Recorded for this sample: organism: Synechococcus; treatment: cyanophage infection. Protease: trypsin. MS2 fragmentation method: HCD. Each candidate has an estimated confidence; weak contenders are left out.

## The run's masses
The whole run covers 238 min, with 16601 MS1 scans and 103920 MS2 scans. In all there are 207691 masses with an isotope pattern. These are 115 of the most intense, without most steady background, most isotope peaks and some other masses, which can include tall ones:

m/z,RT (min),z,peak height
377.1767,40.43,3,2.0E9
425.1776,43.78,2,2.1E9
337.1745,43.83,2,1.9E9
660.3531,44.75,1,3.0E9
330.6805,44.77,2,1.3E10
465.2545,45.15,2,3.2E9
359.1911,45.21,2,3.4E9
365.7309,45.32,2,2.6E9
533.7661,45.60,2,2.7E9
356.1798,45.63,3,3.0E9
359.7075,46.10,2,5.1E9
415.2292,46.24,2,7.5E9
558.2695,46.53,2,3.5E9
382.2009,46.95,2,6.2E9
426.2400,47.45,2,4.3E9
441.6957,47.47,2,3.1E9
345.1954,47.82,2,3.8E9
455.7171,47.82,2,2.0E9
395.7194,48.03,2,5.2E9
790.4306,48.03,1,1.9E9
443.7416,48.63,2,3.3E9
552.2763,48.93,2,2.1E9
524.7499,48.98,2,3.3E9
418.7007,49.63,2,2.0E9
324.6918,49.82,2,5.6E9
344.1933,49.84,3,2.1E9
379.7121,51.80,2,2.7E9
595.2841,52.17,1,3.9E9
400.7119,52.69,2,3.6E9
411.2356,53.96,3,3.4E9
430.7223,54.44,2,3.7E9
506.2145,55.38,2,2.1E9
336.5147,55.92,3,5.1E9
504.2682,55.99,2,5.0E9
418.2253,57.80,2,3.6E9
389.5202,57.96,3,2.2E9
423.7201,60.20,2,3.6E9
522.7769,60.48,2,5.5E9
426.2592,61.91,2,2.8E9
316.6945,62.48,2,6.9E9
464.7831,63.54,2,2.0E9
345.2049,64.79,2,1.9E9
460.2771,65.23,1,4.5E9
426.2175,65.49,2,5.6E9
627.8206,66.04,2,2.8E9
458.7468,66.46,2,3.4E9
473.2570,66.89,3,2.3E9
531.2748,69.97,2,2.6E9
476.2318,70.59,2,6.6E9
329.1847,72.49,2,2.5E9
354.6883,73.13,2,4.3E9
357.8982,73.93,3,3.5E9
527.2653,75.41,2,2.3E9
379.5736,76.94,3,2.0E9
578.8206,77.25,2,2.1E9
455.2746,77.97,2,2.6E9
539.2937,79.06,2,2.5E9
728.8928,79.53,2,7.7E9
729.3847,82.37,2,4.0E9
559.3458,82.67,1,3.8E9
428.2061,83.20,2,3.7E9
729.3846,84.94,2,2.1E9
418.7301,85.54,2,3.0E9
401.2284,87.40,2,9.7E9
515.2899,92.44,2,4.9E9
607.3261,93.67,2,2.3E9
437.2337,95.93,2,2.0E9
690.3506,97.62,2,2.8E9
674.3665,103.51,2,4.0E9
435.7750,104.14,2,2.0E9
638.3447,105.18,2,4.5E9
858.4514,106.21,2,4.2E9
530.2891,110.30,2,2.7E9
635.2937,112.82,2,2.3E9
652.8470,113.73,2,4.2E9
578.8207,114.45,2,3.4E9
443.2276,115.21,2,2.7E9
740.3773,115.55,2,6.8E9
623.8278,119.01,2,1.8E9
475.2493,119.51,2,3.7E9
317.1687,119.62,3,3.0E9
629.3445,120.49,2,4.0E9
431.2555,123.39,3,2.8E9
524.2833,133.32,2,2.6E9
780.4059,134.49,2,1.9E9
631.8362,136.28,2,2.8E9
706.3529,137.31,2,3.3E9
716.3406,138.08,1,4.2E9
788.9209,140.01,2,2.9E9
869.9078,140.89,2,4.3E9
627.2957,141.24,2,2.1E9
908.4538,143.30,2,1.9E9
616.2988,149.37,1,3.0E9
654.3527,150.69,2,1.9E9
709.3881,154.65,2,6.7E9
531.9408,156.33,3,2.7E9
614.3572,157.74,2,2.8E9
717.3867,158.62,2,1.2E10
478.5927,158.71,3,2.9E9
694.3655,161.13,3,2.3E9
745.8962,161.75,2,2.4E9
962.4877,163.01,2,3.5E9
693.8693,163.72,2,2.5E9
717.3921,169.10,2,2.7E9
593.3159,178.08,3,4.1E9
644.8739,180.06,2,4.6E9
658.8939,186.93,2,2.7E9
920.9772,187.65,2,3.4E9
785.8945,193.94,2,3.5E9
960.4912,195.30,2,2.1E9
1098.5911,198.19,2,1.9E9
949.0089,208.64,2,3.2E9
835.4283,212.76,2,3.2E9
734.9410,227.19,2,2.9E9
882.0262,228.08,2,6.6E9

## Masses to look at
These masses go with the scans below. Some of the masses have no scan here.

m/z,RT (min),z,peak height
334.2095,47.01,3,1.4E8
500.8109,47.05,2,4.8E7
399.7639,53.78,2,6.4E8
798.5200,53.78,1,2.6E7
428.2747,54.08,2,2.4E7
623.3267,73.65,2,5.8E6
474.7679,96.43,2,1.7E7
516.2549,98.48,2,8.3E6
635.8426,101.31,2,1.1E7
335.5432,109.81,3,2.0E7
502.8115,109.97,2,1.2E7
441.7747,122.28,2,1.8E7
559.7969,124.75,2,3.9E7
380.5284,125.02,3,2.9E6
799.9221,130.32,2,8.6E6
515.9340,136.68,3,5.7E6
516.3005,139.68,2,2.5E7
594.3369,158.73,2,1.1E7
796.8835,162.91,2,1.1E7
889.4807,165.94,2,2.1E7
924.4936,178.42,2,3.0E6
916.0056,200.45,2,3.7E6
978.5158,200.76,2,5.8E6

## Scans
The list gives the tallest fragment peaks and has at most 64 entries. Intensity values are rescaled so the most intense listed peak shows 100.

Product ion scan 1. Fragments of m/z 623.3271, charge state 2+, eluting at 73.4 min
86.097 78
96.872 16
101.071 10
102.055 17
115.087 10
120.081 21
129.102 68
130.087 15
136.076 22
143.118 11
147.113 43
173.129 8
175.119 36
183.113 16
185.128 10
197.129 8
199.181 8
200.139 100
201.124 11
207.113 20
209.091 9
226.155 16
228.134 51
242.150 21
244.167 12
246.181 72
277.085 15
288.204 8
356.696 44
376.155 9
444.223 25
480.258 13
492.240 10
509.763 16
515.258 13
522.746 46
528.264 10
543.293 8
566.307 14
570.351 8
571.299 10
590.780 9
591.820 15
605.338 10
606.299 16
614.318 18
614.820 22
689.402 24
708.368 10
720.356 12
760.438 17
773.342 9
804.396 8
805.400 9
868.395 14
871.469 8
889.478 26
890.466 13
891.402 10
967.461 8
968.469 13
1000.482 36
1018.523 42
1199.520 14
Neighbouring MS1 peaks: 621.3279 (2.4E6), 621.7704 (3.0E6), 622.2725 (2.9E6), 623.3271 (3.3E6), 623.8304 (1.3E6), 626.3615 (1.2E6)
Assigned peaks: 86.097 (imm(L/I)), 102.055 (imm(E)), 129.102 (y1-H2O), 130.087 (y1-NH3), 147.113 (y1), 200.139 (a2), 226.155 (int. PK), 228.134 (b2), 246.181 (y2), 444.223 (int. PKW[Dioxidation]), 509.763 (y8(2+)), 515.258 (int. APKW[Dioxidation]), 543.293 (int. PKW[Dioxidation]V), 566.307 (y9(2+)), 614.318 (p-H2O(2+)), 614.820 (p-NH3(2+)), 689.402 (y5), 760.438 (y6), 871.469 (y7-H2O), 889.478 (y7), 1000.482 (b8), 1018.523 (y8)
Suggested sequence: NLEEAPKW[Dioxidation]VK
Probability: 85%

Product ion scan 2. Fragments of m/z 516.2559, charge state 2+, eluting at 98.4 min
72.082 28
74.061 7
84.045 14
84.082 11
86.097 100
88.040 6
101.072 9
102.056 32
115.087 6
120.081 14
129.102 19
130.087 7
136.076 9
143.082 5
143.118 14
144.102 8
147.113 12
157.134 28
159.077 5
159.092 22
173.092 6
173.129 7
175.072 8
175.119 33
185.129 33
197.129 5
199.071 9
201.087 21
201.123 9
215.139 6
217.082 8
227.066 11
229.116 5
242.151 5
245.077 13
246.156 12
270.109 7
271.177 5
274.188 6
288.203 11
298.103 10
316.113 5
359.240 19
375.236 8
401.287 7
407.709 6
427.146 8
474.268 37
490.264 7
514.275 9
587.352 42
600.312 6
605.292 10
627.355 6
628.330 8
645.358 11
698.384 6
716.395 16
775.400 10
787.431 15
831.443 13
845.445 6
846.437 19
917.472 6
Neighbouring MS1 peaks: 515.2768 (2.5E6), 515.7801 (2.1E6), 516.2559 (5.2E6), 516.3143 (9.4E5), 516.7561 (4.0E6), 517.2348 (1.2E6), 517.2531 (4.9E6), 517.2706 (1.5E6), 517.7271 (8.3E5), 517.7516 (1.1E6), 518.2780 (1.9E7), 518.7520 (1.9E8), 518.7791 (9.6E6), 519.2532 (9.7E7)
Assigned peaks: 84.045 (imm(E-H2O)), 86.097 (imm(L/I)), 88.040 (imm(D)), 102.056 (a1), 157.134 (int. LA-CO), 173.092 (int. AE-CO), 175.119 (y1), 185.129 (int. LA), 201.087 (int. AE), 201.123 (int. LD-CO), 217.082 (a2), 227.066 (b2-H2O), 229.116 (int. LD), 245.077 (b2), 246.156 (y2), 298.103 (b3-H2O), 316.113 (b3), 359.240 (y3), 427.146 (b4-H2O), 474.268 (y4), 587.352 (y5), 698.384 (y6-H2O), 716.395 (y6), 787.431 (y7)
Suggested sequence: EDAELDLAR
Probability: 99%

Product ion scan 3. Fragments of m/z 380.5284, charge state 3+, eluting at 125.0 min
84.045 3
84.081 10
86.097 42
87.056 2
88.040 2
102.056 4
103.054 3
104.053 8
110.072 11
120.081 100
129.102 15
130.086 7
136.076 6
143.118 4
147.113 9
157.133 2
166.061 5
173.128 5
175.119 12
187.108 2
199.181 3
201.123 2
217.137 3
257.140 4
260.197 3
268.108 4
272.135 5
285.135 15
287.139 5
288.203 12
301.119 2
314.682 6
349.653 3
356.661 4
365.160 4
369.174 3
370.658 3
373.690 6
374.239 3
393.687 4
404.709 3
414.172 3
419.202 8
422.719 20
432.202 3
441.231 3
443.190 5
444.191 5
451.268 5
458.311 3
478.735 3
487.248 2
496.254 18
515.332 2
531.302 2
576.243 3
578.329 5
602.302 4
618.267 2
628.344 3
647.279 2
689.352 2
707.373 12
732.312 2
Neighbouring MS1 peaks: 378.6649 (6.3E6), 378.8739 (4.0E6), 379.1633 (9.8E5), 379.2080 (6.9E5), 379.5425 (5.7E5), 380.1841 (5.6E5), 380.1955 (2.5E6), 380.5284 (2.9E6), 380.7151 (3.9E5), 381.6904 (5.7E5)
Assigned peaks: none made
Suggested sequence: no confident match

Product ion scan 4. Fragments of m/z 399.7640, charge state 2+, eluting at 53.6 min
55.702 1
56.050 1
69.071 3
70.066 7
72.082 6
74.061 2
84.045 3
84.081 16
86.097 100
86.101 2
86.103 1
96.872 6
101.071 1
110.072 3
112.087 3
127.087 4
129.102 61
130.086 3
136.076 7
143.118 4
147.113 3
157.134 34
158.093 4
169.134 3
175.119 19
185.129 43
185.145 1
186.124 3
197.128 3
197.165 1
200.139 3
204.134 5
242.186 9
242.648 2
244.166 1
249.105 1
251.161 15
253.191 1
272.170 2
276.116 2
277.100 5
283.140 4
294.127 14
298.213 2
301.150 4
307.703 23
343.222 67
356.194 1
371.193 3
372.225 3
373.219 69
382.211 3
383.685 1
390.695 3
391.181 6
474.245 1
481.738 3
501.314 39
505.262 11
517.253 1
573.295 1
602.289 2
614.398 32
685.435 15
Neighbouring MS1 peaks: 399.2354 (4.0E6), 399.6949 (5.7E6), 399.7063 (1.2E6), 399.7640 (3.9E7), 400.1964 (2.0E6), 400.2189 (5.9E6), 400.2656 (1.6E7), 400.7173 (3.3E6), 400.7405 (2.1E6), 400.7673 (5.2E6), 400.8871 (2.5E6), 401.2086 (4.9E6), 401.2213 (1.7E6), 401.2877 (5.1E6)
Assigned peaks: 70.066 (imm(P)), 74.061 (imm(T)), 84.081 (imm(K-NH3)), 86.097 (imm(L/I)), 112.087 (imm(R-NH3)), 157.134 (a2), 158.093 (y1-NH3), 175.119 (y1), 185.129 (b2), 242.186 (int. IK), 242.648 (y4-NH3(2+)), 251.161 (y4(2+)), 298.213 (b3), 307.703 (y5(2+)), 343.222 (y6(2+)), 356.194 (y3-NH3), 373.219 (y3), 501.314 (y4), 614.398 (y5), 685.435 (y6)
Suggested sequence: IAIKPTR
Probability: 95%

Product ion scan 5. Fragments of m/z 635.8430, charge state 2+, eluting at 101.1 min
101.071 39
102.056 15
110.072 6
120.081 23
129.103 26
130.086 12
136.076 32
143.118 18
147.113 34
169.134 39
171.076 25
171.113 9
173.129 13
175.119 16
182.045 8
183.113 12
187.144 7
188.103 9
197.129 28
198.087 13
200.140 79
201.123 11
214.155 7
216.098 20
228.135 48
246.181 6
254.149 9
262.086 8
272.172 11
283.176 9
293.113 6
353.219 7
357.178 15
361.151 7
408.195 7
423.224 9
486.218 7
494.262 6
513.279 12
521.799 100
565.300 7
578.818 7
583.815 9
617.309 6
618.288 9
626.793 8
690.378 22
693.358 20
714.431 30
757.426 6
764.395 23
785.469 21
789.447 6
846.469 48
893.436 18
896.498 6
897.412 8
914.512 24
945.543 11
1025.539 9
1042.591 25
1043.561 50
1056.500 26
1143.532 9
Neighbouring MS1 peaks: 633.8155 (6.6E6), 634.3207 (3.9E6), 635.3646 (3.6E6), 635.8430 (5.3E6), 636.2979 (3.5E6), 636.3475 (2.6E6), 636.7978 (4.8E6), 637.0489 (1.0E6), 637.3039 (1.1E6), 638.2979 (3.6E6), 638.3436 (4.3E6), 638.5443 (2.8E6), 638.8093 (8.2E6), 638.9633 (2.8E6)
Compared with scan 1, the neutral mass is about 25.03 Da heavier. The peaks in common include scan 1's b2, y1 and y2. Shifted by that mass, divided by the ion's charge: scan 1's y5 to 714.431, y6 to 785.469, y7 to 914.512, y8 to 1043.561, y9(2+) to 578.818.
Assigned peaks: 102.056 (imm(E)), 129.103 (y1-H2O), 130.086 (y1-NH3), 147.113 (y1), 200.140 (a2), 228.135 (b2), 246.181 (y2), 357.178 (b3), 486.218 (b4), 513.279 (y8-H2O(2+)), 578.818 (y9(2+)), 714.431 (y5), 785.469 (y6), 896.498 (y7-H2O), 914.512 (y7), 1025.539 (y8-H2O), 1043.561 (y8)
Suggested sequence: NLEEAPK[Carbamidomethyl]WVK
Probability: 70%

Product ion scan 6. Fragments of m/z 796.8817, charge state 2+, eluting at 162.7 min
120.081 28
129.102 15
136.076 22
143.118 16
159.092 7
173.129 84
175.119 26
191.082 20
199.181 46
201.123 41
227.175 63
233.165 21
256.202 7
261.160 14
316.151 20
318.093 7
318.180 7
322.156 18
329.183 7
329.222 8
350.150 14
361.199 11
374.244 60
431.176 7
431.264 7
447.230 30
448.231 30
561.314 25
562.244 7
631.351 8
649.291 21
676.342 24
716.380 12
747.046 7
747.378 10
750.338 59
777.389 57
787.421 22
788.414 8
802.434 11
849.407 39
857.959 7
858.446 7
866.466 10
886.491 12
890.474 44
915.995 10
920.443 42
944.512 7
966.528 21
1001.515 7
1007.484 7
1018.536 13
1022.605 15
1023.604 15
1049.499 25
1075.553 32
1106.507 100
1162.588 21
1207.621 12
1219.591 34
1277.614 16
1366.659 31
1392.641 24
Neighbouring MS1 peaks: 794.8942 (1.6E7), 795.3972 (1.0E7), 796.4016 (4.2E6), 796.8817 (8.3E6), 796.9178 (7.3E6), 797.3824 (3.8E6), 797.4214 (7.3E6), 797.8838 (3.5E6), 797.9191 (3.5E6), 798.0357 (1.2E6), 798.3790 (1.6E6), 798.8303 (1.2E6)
Assigned peaks: 159.092 (imm(W)), 173.129 (a2), 175.119 (y1), 201.123 (b2), 316.151 (b3), 318.093 (int. DDS), 361.199 (y2), 431.176 (b4), 448.231 (y3), 561.314 (y4), 676.342 (y5), 777.389 (y6), 890.474 (y7), 1001.515 (y8-NH3), 1018.536 (y8), 1075.553 (y9), 1162.588 (y10), 1277.614 (y11), 1392.641 (y12)
Suggested sequence: SLDDSGQLTDLSWR
Probability: 99%
Looks chimeric with: IIFLGEAVTSDSANR, charge 2, m/z 796.92; its peaks: 227.175 (b2), 374.244 (b3), 447.230 (y4), 649.291 (y6), 750.338 (y7), 849.407 (y8), 920.443 (y9), 1106.507 (y11), 1219.591 (y12), 1366.659 (y13)

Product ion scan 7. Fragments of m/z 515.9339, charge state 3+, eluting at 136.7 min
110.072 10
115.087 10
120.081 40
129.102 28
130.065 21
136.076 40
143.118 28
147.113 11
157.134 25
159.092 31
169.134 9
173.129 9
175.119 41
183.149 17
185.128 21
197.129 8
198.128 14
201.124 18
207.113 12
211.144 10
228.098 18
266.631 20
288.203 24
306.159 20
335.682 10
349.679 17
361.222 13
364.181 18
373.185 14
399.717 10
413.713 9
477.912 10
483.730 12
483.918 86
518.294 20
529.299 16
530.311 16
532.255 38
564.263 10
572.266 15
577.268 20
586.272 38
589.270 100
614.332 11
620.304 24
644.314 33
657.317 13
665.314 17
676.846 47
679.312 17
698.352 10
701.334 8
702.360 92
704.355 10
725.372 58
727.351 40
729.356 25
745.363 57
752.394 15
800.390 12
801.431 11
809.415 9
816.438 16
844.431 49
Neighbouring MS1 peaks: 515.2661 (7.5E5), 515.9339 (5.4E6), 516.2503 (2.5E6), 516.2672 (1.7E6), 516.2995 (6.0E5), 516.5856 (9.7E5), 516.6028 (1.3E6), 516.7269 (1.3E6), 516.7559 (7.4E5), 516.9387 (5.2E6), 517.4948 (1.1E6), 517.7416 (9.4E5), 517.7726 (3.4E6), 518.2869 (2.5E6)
Assigned peaks: 120.081 (imm(F)), 175.119 (y1), 266.631 (y4(2+)), 306.159 (y2), 364.181 (b7-H2O(2+)), 373.185 (b7(2+)), 413.713 (b8-H2O(2+)), 532.255 (y4), 589.270 (y5), 644.314 (b6), 702.360 (y6), 727.351 (b7-H2O), 745.363 (b7), 801.431 (y7), 816.438 (a8), 844.431 (b8)
Suggested sequence: RFPGADTVLGPEMR
Probability: 99%

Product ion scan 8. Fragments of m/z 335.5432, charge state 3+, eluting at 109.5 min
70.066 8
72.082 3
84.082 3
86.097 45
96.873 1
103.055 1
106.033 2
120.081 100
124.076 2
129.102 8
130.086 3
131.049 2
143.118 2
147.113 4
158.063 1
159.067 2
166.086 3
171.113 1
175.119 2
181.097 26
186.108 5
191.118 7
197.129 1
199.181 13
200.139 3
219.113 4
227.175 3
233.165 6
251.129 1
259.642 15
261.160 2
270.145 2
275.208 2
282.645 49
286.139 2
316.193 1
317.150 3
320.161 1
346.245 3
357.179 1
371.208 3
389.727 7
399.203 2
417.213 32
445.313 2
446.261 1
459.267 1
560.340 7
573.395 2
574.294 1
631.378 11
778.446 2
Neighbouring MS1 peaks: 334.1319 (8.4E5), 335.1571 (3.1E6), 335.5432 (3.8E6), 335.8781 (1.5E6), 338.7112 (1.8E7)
Assigned peaks: 72.082 (imm(V)), 84.082 (imm(K-NH3)), 86.097 (imm(L/I)), 120.081 (imm(F)), 129.102 (y1-H2O), 130.086 (y1-NH3), 143.118 (int. VA-CO), 147.113 (y1), 171.113 (int. VA), 191.118 (int. FA-CO), 199.181 (a2), 200.139 (int. AK), 219.113 (int. FA), 227.175 (b2), 233.165 (int. LF-CO), 261.160 (int. LF), 275.208 (y2), 286.139 (int. ADV), 316.193 (y6(2+)), 346.245 (y3), 357.179 (int. ADVA), 389.727 (y7(2+)), 445.313 (y4), 560.340 (y5), 631.378 (y6), 778.446 (y7)
Suggested sequence: LLFADVAKK
Probability: 99%

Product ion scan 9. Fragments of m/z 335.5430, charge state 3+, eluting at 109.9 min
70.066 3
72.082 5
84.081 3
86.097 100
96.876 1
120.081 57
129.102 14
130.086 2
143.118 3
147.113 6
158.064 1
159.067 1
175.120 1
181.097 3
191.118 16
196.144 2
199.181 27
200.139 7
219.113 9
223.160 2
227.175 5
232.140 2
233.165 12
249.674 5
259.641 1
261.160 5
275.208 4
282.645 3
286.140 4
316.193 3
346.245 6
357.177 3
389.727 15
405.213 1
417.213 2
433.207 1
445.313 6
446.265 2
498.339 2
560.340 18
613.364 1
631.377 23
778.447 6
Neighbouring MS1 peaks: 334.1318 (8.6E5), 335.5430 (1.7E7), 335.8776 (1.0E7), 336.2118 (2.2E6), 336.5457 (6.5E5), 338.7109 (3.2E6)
Same precursor as scan 8 and at about the same time. The peaks in common include scan 8's y2, y3, y4, y5, y6, y6(2+), y7 and y7(2+).
Assigned peaks: 72.082 (imm(V)), 84.081 (imm(K-NH3)), 86.097 (imm(L/I)), 120.081 (imm(F)), 129.102 (y1-H2O), 130.086 (y1-NH3), 147.113 (y1), 191.118 (int. FA-CO), 199.181 (a2), 200.139 (int. AK), 219.113 (int. FA), 223.160 (y4(2+)), 227.175 (b2), 233.165 (int. LF-CO), 261.160 (int. LF), 275.208 (y2), 286.140 (int. ADV), 316.193 (y6(2+)), 346.245 (y3), 357.177 (int. ADVA), 389.727 (y7(2+)), 433.207 (int. FADV), 445.313 (y4), 446.265 (y8(2+)), 560.340 (y5), 613.364 (y6-H2O), 631.377 (y6), 778.447 (y7)
Suggested sequence: LLFADVAKK
Probability: 99%

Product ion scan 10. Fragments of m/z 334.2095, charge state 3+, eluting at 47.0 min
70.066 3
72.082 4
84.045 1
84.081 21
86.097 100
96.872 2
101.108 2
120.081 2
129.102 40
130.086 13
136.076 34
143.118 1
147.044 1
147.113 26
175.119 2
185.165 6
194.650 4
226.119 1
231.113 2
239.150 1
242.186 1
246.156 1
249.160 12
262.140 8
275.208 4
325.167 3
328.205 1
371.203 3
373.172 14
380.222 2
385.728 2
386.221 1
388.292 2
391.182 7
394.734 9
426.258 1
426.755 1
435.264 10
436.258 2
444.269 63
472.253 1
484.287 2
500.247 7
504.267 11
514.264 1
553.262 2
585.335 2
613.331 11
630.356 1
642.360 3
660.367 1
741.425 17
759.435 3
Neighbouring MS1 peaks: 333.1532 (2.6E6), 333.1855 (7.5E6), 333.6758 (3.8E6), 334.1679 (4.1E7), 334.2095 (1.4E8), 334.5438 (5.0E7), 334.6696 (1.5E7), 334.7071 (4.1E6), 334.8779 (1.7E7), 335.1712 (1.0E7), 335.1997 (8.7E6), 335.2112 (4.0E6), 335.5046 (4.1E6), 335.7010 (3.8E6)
Assigned peaks: 72.082 (imm(V)), 84.045 (imm(E-H2O)), 84.081 (imm(K-NH3)), 86.097 (imm(L/I)), 101.108 (imm(K)), 129.102 (y1-H2O), 130.086 (y1-NH3), 147.113 (y1), 185.165 (a2), 194.650 (y3(2+)), 242.186 (int. LK), 275.208 (y2), 328.205 (p-H2O(3+)), 371.203 (int. VRD), 385.728 (y6-H2O(2+)), 386.221 (y6-NH3(2+)), 388.292 (y3), 394.734 (y6(2+)), 435.264 (y7-H2O(2+)), 444.269 (y7(2+)), 484.287 (b4), 500.247 (int. VRDE), 514.264 (int. RDEL), 585.335 (a5), 613.331 (b5)
Suggested sequence: IVRDELKK
Probability: 99%

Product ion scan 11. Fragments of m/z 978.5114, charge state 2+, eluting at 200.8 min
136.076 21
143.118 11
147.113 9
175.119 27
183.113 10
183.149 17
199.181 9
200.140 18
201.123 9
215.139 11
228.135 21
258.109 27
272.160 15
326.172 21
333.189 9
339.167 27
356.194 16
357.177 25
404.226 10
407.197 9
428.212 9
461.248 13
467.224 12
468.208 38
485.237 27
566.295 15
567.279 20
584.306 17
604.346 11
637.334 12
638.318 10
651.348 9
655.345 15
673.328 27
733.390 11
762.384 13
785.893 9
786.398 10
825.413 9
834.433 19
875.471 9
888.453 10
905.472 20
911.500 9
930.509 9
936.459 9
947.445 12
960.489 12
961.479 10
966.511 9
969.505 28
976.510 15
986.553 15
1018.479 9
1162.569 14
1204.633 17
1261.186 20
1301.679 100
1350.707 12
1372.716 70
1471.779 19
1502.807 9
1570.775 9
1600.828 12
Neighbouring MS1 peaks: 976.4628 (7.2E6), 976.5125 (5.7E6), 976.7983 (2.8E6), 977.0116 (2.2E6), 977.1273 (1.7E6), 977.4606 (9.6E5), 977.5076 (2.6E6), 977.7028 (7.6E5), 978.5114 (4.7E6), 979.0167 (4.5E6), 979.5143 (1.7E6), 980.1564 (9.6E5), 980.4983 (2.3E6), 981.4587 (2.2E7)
Assigned peaks: 147.113 (y1), 200.140 (a2), 228.135 (b2), 258.109 (int. QE), 339.167 (b3-NH3), 356.194 (b3), 357.177 (int. VQE), 407.197 (y3), 428.212 (int. QEVA), 467.224 (b4-H2O), 468.208 (b4-NH3), 485.237 (b4), 566.295 (b5-H2O), 567.279 (b5-NH3), 584.306 (b5), 637.334 (b6-H2O), 638.318 (b6-NH3), 651.348 (y11(2+)), 655.345 (b6), 762.384 (y6), 875.471 (y7), 905.472 (y16-H2O(2+)), 969.505 (p-H2O(2+)), 1204.633 (y10), 1301.679 (y11), 1372.716 (y12), 1471.779 (y13), 1600.828 (y14)
Suggested sequence: QVQEVAPSELIQQVMEK
Probability: 99%

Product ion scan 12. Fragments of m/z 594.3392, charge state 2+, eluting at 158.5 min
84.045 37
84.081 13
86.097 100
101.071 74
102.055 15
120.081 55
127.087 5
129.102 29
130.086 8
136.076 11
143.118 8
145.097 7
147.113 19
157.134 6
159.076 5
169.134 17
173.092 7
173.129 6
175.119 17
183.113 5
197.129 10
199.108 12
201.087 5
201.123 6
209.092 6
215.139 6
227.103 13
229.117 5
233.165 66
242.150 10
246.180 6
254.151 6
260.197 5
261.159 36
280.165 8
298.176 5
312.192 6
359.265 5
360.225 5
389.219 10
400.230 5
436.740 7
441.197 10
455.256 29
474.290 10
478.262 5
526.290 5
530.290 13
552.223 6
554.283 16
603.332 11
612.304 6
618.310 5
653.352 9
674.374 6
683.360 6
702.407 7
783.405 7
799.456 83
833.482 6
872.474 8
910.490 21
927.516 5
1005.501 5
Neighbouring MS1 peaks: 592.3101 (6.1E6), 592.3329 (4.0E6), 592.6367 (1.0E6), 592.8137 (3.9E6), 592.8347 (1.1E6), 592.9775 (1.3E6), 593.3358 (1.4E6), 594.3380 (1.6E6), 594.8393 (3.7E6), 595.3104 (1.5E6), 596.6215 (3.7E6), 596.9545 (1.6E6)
Assigned peaks: 84.045 (imm(E-H2O)), 84.081 (imm(K-NH3)), 86.097 (imm(L/I)), 101.071 (imm(Q)), 102.055 (imm(E)), 120.081 (imm(F)), 129.102 (y1-H2O), 130.086 (y1-NH3), 147.113 (y1), 169.134 (int. PV-CO), 197.129 (int. PV), 201.123 (int. VE-CO), 229.117 (int. VE), 233.165 (a2), 242.150 (int. LQ), 246.180 (y2), 261.159 (b2), 359.265 (y3), 389.219 (b3), 400.230 (y7(2+)), 441.197 (int. PVED), 455.256 (y8-H2O(2+)), 474.290 (y4), 554.283 (int. PVEDL), 603.332 (y5), 653.352 (int. PVEDLV), 702.407 (y6), 799.456 (y7), 910.490 (y8-NH3), 927.516 (y8)
Suggested sequence: FLQPVEDLVK
Probability: 99%

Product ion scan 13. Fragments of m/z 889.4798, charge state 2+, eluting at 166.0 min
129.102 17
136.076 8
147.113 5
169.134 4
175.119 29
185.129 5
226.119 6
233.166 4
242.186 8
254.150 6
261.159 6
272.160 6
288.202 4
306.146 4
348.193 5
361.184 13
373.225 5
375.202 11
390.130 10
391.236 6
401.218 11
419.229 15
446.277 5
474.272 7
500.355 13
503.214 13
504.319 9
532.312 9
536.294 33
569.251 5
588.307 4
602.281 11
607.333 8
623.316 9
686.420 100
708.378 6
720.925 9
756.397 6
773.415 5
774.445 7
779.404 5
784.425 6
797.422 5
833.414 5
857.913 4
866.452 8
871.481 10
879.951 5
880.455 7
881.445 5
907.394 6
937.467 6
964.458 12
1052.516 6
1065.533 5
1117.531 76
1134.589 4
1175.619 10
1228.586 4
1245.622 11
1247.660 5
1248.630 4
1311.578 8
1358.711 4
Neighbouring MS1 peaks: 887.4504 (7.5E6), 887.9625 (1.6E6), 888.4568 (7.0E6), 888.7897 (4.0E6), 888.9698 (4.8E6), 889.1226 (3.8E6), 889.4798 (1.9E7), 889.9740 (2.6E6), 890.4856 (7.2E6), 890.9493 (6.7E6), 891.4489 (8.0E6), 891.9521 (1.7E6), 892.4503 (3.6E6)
Assigned peaks: 175.119 (y1), 185.129 (b2), 254.150 (b3-H2O), 272.160 (b3), 306.146 (int. ASF), 348.193 (int. SFL), 361.184 (y3), 391.236 (a4), 401.218 (b4-H2O), 419.229 (b4), 504.319 (a5), 532.312 (b5), 623.316 (y11(2+)), 880.455 (p-NH3(2+)), 907.394 (y8), 1117.531 (y10), 1245.622 (y11), 1358.711 (y12)
Suggested sequence: LASFLKPLGC[Carbamidomethyl]TLDADR selected as M+1
Probability: 90%

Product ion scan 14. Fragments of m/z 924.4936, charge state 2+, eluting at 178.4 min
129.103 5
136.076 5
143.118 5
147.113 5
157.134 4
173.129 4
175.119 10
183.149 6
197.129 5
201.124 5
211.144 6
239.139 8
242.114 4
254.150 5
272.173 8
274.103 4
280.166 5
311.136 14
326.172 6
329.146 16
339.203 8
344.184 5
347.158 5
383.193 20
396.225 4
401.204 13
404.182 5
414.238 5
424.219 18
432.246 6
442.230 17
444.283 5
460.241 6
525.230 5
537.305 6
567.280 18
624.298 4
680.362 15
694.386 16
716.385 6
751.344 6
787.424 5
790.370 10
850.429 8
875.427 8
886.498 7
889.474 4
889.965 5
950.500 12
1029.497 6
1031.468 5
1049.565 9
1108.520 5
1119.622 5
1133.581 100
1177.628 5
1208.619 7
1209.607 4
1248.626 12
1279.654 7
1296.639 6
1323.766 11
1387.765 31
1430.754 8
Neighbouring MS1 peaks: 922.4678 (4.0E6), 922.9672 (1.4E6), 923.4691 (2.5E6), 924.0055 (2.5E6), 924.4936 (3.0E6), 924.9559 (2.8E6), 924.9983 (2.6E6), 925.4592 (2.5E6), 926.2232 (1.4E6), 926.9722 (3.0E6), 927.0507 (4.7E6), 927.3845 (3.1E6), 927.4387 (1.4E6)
Assigned peaks: 129.103 (y1-H2O), 147.113 (y1), 329.146 (b4-H2O), 339.203 (int. PLQ), 347.158 (b4), 432.246 (a5), 442.230 (b5-H2O), 460.241 (b5), 694.386 (y13(2+)), 886.498 (y9-CH4SO), 950.500 (y9), 1049.565 (y10), 1177.628 (y11), 1323.766 (y13-CH4SO), 1387.765 (y13)
Suggested sequence: SGTTLPLQVGM[Oxidation]SLTANIK selected as M+1
Probability: 85%

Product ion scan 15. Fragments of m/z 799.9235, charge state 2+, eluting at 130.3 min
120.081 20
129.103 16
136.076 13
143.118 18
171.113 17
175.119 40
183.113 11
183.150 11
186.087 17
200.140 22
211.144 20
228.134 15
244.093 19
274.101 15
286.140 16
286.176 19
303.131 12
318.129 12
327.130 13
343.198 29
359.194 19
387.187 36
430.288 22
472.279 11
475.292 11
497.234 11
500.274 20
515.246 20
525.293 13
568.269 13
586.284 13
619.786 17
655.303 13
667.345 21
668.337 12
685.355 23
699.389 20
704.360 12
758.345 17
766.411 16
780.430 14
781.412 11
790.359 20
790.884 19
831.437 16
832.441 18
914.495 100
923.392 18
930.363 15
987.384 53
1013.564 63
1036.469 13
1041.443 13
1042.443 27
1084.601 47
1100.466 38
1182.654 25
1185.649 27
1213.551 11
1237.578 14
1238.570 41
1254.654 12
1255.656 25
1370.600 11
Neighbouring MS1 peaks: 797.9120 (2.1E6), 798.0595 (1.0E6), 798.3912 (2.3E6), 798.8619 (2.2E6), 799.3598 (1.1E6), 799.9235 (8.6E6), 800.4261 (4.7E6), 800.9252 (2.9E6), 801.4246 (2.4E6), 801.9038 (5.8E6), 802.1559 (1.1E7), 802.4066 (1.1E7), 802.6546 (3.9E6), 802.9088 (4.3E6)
Assigned peaks: 129.103 (y1-H2O), 143.118 (a2), 171.113 (b2), 286.140 (b3), 327.130 (int. PGGD), 475.292 (y4), 497.234 (b5-H2O), 515.246 (b5), 568.269 (b6-H2O), 586.284 (b6), 667.345 (b7-H2O), 685.355 (b7), 704.360 (y7), 780.430 (b8-H2O), 781.412 (b8-NH3), 914.495 (y9), 1013.564 (y10), 1084.601 (y11), 1185.649 (y12)
Suggested sequence: GLDQTAVLPGGDSQLK
Probability: 99%

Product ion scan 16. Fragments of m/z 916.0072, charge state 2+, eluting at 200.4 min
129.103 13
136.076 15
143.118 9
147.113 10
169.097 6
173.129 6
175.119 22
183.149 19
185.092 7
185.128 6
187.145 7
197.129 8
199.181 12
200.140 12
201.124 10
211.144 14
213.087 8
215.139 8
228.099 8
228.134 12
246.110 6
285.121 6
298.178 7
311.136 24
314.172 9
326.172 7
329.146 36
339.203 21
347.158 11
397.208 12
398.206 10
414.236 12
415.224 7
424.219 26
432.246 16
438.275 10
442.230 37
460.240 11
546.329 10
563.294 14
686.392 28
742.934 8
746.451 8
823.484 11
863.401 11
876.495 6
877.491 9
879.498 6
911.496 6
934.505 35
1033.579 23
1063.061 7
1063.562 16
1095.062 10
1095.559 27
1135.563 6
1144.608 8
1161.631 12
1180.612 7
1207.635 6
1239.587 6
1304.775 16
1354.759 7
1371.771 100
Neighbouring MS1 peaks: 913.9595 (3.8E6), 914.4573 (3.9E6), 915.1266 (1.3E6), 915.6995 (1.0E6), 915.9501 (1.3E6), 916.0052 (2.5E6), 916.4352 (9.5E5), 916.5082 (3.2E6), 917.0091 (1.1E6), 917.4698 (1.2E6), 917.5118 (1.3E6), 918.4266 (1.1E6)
Assigned peaks: 129.103 (y1-H2O), 147.113 (y1), 173.129 (int. SL-CO), 183.149 (int. LP-CO), 187.145 (int. TL-CO), 197.129 (int. TL-H2O), 200.140 (int. QV-CO), 201.124 (int. SL), 211.144 (int. LP), 215.139 (int. TL), 228.099 (b3-H2O), 228.134 (int. QV), 246.110 (b3), 329.146 (b4-H2O), 339.203 (int. PLQ), 347.158 (b4), 432.246 (a5), 438.275 (int. PLQV), 442.230 (b5-H2O), 460.240 (b5), 546.329 (y5), 686.392 (y13(2+)), 742.934 (y14(2+)), 746.451 (y7), 877.491 (y8), 879.498 (b9-H2O), 934.505 (y9), 1033.579 (y10), 1144.608 (y11-NH3), 1161.631 (y11), 1354.759 (y13-NH3), 1371.771 (y13)
Suggested sequence: SGTTLPLQVGMSLTANIK
Probability: 99%

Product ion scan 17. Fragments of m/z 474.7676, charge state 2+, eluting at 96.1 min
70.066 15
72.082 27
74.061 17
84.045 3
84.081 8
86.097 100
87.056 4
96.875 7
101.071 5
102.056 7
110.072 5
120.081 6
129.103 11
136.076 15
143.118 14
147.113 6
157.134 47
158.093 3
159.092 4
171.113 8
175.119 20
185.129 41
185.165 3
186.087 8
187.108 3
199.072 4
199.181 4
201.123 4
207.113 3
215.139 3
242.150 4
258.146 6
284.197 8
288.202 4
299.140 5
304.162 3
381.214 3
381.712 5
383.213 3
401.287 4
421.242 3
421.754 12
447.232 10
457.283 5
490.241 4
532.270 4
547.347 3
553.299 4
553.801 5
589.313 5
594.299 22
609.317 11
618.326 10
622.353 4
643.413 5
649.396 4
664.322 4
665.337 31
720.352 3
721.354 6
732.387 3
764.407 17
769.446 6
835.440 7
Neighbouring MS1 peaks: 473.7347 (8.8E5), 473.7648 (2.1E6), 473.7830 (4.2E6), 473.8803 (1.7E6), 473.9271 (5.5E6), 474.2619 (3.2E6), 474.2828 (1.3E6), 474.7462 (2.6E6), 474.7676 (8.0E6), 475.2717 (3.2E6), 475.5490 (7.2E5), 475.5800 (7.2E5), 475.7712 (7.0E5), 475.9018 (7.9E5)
Assigned peaks: 72.082 (imm(V)), 84.045 (imm(Q-NH3)), 86.097 (imm(L/I)), 101.071 (imm(Q)), 120.081 (imm(F)), 143.118 (int. AV-CO), 157.134 (a2), 158.093 (y1-NH3), 171.113 (int. AV), 175.119 (y1), 185.129 (b2), 186.087 (int. QG), 242.150 (int. AVA), 284.197 (b3), 447.232 (y4), 594.299 (y5), 665.337 (y6), 764.407 (y7), 835.440 (y8)
Suggested sequence: IAVAFSQGR
Probability: 99%

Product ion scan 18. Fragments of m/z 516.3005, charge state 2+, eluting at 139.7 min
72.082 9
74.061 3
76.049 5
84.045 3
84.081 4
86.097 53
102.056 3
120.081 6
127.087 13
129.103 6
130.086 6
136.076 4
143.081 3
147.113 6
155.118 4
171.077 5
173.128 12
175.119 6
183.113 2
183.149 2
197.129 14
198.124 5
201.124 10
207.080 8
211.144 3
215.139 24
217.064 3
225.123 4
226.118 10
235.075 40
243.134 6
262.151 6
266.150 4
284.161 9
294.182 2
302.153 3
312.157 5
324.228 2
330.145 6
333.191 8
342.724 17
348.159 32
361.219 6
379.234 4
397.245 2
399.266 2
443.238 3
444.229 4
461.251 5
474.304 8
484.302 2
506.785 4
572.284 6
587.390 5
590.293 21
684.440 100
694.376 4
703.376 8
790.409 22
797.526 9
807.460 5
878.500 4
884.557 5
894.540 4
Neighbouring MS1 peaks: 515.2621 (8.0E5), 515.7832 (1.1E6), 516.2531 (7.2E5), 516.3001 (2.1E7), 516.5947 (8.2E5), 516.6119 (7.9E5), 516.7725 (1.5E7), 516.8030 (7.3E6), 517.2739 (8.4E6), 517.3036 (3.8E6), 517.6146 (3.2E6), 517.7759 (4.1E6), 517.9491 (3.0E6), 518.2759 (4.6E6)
Assigned peaks: 72.082 (imm(V)), 86.097 (imm(L/I)), 171.077 (b2-CH4SO), 173.128 (int. SL-CO), 175.119 (y1), 183.113 (int. SL-H2O), 183.149 (int. LP-CO), 201.124 (int. SL), 207.080 (a2), 211.144 (int. LP), 217.064 (b2-H2O), 235.075 (b2), 262.151 (y2), 284.161 (b3-CH4SO), 324.228 (int. LPL), 330.145 (b3-H2O), 342.724 (y6(2+)), 348.159 (b3), 361.219 (y3), 399.266 (y7(2+)), 474.304 (y4), 484.302 (p-CH4SO(2+)), 587.390 (y5), 684.440 (y6), 797.526 (y7), 884.557 (y8)
Suggested sequence: M[Oxidation]SLPLLVSR
Probability: 99%
Looks chimeric with: ELSLEQWK, charge 2, m/z 516.77; its peaks: 147.113 (y1), 243.134 (b2), 333.191 (y2), 461.251 (y3), 590.293 (y4), 703.376 (y5), 790.409 (y6)

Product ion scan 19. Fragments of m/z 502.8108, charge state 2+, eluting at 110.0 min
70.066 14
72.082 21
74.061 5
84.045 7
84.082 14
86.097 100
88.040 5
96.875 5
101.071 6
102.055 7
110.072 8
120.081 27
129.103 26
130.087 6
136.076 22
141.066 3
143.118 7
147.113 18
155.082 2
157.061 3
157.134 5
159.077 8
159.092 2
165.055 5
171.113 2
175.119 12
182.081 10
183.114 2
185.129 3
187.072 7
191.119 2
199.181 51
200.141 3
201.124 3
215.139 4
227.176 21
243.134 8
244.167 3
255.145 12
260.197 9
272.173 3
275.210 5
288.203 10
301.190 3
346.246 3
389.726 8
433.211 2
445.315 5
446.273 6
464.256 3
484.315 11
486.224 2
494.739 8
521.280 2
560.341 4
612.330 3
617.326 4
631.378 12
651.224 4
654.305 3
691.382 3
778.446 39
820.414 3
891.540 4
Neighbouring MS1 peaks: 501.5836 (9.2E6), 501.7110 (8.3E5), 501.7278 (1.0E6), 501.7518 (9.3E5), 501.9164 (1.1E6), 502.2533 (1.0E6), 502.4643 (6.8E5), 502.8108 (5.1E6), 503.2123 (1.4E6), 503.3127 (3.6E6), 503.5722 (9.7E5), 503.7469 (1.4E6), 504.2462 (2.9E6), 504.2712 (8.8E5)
Same neutral mass as scan 9, in a different charge state and at about the same time. Recurring here: that scan's y2, y3, y4, y5, y6, y7, y7(2+) and y8(2+).
Assigned peaks: 72.082 (imm(V)), 84.082 (imm(K-NH3)), 86.097 (imm(L/I)), 88.040 (imm(D)), 120.081 (imm(F)), 129.103 (y1-H2O), 130.087 (y1-NH3), 143.118 (int. VA-CO), 147.113 (y1), 159.077 (int. AD-CO), 171.113 (int. VA), 187.072 (int. AD), 199.181 (a2), 200.141 (int. AK), 227.176 (b2), 275.210 (y2), 346.246 (y3), 389.726 (y7(2+)), 433.211 (int. FADV), 445.315 (y4), 446.273 (y8(2+)), 560.341 (y5), 631.378 (y6), 778.446 (y7), 891.540 (y8)
Suggested sequence: LLFADVAKK
Probability: 99%

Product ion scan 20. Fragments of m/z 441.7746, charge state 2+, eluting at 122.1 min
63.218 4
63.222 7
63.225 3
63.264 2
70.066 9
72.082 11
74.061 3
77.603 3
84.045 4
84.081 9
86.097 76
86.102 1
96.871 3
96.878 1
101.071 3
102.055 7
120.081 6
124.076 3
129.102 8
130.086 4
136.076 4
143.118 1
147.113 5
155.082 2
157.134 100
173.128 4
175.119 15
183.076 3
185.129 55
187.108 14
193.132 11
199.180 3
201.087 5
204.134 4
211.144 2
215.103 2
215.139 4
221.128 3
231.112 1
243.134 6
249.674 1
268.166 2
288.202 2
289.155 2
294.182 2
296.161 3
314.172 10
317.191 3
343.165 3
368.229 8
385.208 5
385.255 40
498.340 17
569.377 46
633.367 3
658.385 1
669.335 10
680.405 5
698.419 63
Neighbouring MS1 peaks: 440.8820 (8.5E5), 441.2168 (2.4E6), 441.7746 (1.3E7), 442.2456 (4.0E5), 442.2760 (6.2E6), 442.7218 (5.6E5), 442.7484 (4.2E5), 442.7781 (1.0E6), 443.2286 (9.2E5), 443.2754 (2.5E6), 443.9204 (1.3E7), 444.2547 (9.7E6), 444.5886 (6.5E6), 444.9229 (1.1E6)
Assigned peaks: 70.066 (imm(P)), 84.045 (imm(E-H2O)), 86.097 (imm(L/I)), 102.055 (imm(E)), 157.134 (a2), 175.119 (y1), 183.076 (int. EA-H2O), 185.129 (b2), 201.087 (int. EA), 211.144 (int. LP), 215.139 (int. LE-CO), 243.134 (int. LE), 249.674 (y4(2+)), 288.202 (y2), 296.161 (b3-H2O), 314.172 (b3), 368.229 (y3-NH3), 385.208 (b4), 385.255 (y3), 498.340 (y4), 569.377 (y5), 680.405 (y6-H2O), 698.419 (y6)
Suggested sequence: ALEALPLR
Probability: 99%

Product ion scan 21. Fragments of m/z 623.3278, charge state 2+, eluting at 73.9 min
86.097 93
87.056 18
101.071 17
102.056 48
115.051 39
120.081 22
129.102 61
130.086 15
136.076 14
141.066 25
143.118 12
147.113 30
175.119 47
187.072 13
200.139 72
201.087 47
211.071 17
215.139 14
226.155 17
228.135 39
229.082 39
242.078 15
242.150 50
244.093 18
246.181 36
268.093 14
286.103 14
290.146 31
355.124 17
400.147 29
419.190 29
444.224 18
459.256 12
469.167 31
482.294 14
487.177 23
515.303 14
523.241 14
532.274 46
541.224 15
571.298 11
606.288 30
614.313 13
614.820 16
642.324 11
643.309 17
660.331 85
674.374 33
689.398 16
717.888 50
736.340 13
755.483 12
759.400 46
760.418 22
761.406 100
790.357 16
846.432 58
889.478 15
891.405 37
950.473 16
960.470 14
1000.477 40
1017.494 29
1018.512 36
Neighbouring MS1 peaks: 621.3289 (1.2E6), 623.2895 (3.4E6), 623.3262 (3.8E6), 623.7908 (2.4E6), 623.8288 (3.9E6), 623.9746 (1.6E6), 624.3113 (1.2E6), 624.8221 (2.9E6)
The same precursor as scan 1 and at about the same time. Recurring here: scan 1's b2, b8, y1, y2, y5, y7 and y8.
Assigned peaks: 86.097 (imm(L/I)), 87.056 (a1), 102.056 (imm(E)), 129.102 (y1-H2O), 130.086 (y1-NH3), 147.113 (y1), 200.139 (a2), 228.135 (b2), 246.181 (y2), 444.224 (int. PKW[Dioxidation]), 614.820 (p-NH3(2+)), 689.398 (y5), 889.478 (y7), 1000.477 (b8), 1018.512 (y8)
Suggested sequence: NLEEAPKW[Dioxidation]VK
Probability: 80%

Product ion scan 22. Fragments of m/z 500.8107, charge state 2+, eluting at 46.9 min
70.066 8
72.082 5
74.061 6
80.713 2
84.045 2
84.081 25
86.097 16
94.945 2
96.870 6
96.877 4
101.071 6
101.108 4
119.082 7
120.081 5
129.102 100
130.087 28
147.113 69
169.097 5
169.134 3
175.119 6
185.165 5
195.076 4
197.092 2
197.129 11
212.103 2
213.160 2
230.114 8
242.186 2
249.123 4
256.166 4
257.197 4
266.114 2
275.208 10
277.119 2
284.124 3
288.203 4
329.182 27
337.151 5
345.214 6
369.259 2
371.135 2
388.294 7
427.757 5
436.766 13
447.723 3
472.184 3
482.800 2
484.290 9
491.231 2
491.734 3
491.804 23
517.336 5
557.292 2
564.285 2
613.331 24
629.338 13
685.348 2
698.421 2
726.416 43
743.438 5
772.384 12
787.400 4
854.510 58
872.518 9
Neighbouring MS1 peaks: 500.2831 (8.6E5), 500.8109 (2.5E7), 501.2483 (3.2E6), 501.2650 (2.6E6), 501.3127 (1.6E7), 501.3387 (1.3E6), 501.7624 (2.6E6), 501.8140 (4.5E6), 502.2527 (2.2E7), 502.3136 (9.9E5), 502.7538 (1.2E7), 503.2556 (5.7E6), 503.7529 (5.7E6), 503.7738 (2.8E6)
The same neutral mass as scan 10, at another charge and at about the same time. The peaks in common include that scan's b4, b5, y1, y2 and y3.
Assigned peaks: 72.082 (imm(V)), 84.045 (imm(E-H2O)), 84.081 (imm(K-NH3)), 86.097 (imm(L/I)), 101.108 (imm(K)), 129.102 (y1-H2O), 130.087 (y1-NH3), 147.113 (y1), 185.165 (a2), 213.160 (b2), 242.186 (int. LK), 257.197 (y2-H2O), 275.208 (y2), 369.259 (b3), 388.294 (y3), 427.757 (b7(2+)), 484.290 (b4), 491.804 (p-H2O(2+)), 517.336 (y4), 613.331 (b5), 698.421 (a6), 726.416 (b6), 854.510 (b7)
Suggested sequence: IVRDELKK
Probability: 99%

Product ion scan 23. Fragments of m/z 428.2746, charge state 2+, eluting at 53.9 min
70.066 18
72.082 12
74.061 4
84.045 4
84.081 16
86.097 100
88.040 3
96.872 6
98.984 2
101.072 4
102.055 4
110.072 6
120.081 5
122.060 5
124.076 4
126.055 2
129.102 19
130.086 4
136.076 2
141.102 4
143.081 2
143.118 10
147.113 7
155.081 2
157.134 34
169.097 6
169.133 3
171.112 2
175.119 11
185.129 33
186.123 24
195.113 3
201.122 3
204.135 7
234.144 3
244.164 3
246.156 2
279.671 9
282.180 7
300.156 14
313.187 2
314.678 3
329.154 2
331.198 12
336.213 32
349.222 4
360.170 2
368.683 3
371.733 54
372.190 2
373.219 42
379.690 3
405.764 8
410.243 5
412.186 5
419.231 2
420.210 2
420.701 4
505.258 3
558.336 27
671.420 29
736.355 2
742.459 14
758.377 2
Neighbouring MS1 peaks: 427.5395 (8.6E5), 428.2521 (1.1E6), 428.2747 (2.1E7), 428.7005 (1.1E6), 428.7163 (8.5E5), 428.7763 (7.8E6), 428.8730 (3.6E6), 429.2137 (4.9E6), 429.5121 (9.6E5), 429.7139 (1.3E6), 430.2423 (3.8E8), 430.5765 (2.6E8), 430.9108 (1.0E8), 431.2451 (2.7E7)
Relative to scan 4, the neutral mass is about 57.02 Da heavier. The peaks in common include scan 4's b2, y1 and y3. Shifted by that mass, divided by the ion's charge: scan 4's y4 to 558.336, y4(2+) to 279.671, y5 to 671.420, y5(2+) to 336.213, y6 to 742.459.
Assigned peaks: 70.066 (imm(P)), 74.061 (imm(T)), 86.097 (imm(L/I)), 157.134 (a2), 175.119 (y1), 185.129 (b2), 279.671 (y4(2+)), 282.180 (b5-NH3(2+)), 336.213 (y5(2+)), 371.733 (y6(2+)), 373.219 (y3), 558.336 (y4), 671.420 (y5), 742.459 (y6)
Suggested sequence: IAIK[Carbamidomethyl]PTR
Probability: 90%

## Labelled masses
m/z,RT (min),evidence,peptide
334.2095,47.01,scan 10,IVRDELKK
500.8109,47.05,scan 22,IVRDELKK
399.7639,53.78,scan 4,IAIKPTR
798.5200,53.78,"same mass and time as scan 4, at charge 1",IAIKPTR
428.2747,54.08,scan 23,IAIK[Carbamidomethyl]PTR
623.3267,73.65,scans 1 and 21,NLEEAPKW[Dioxidation]VK
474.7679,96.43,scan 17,IAVAFSQGR
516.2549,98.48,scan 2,EDAELDLAR
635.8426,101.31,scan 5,NLEEAPK[Carbamidomethyl]WVK (uncertain)
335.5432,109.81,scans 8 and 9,LLFADVAKK
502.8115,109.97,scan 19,LLFADVAKK
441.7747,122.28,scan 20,ALEALPLR
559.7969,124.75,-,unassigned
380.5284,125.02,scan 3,unassigned
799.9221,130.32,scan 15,GLDQTAVLPGGDSQLK
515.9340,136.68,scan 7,RFPGADTVLGPEMR
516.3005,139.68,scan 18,M[Oxidation]SLPLLVSR
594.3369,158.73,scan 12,FLQPVEDLVK
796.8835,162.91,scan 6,SLDDSGQLTDLSWR
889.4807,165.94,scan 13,LASFLKPLGC[Carbamidomethyl]TLDADR selected as M+1
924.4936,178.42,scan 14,SGTTLPLQVGM[Oxidation]SLTANIK selected as M+1
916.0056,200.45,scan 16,SGTTLPLQVGMSLTANIK
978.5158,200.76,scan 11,QVQEVAPSELIQQVMEK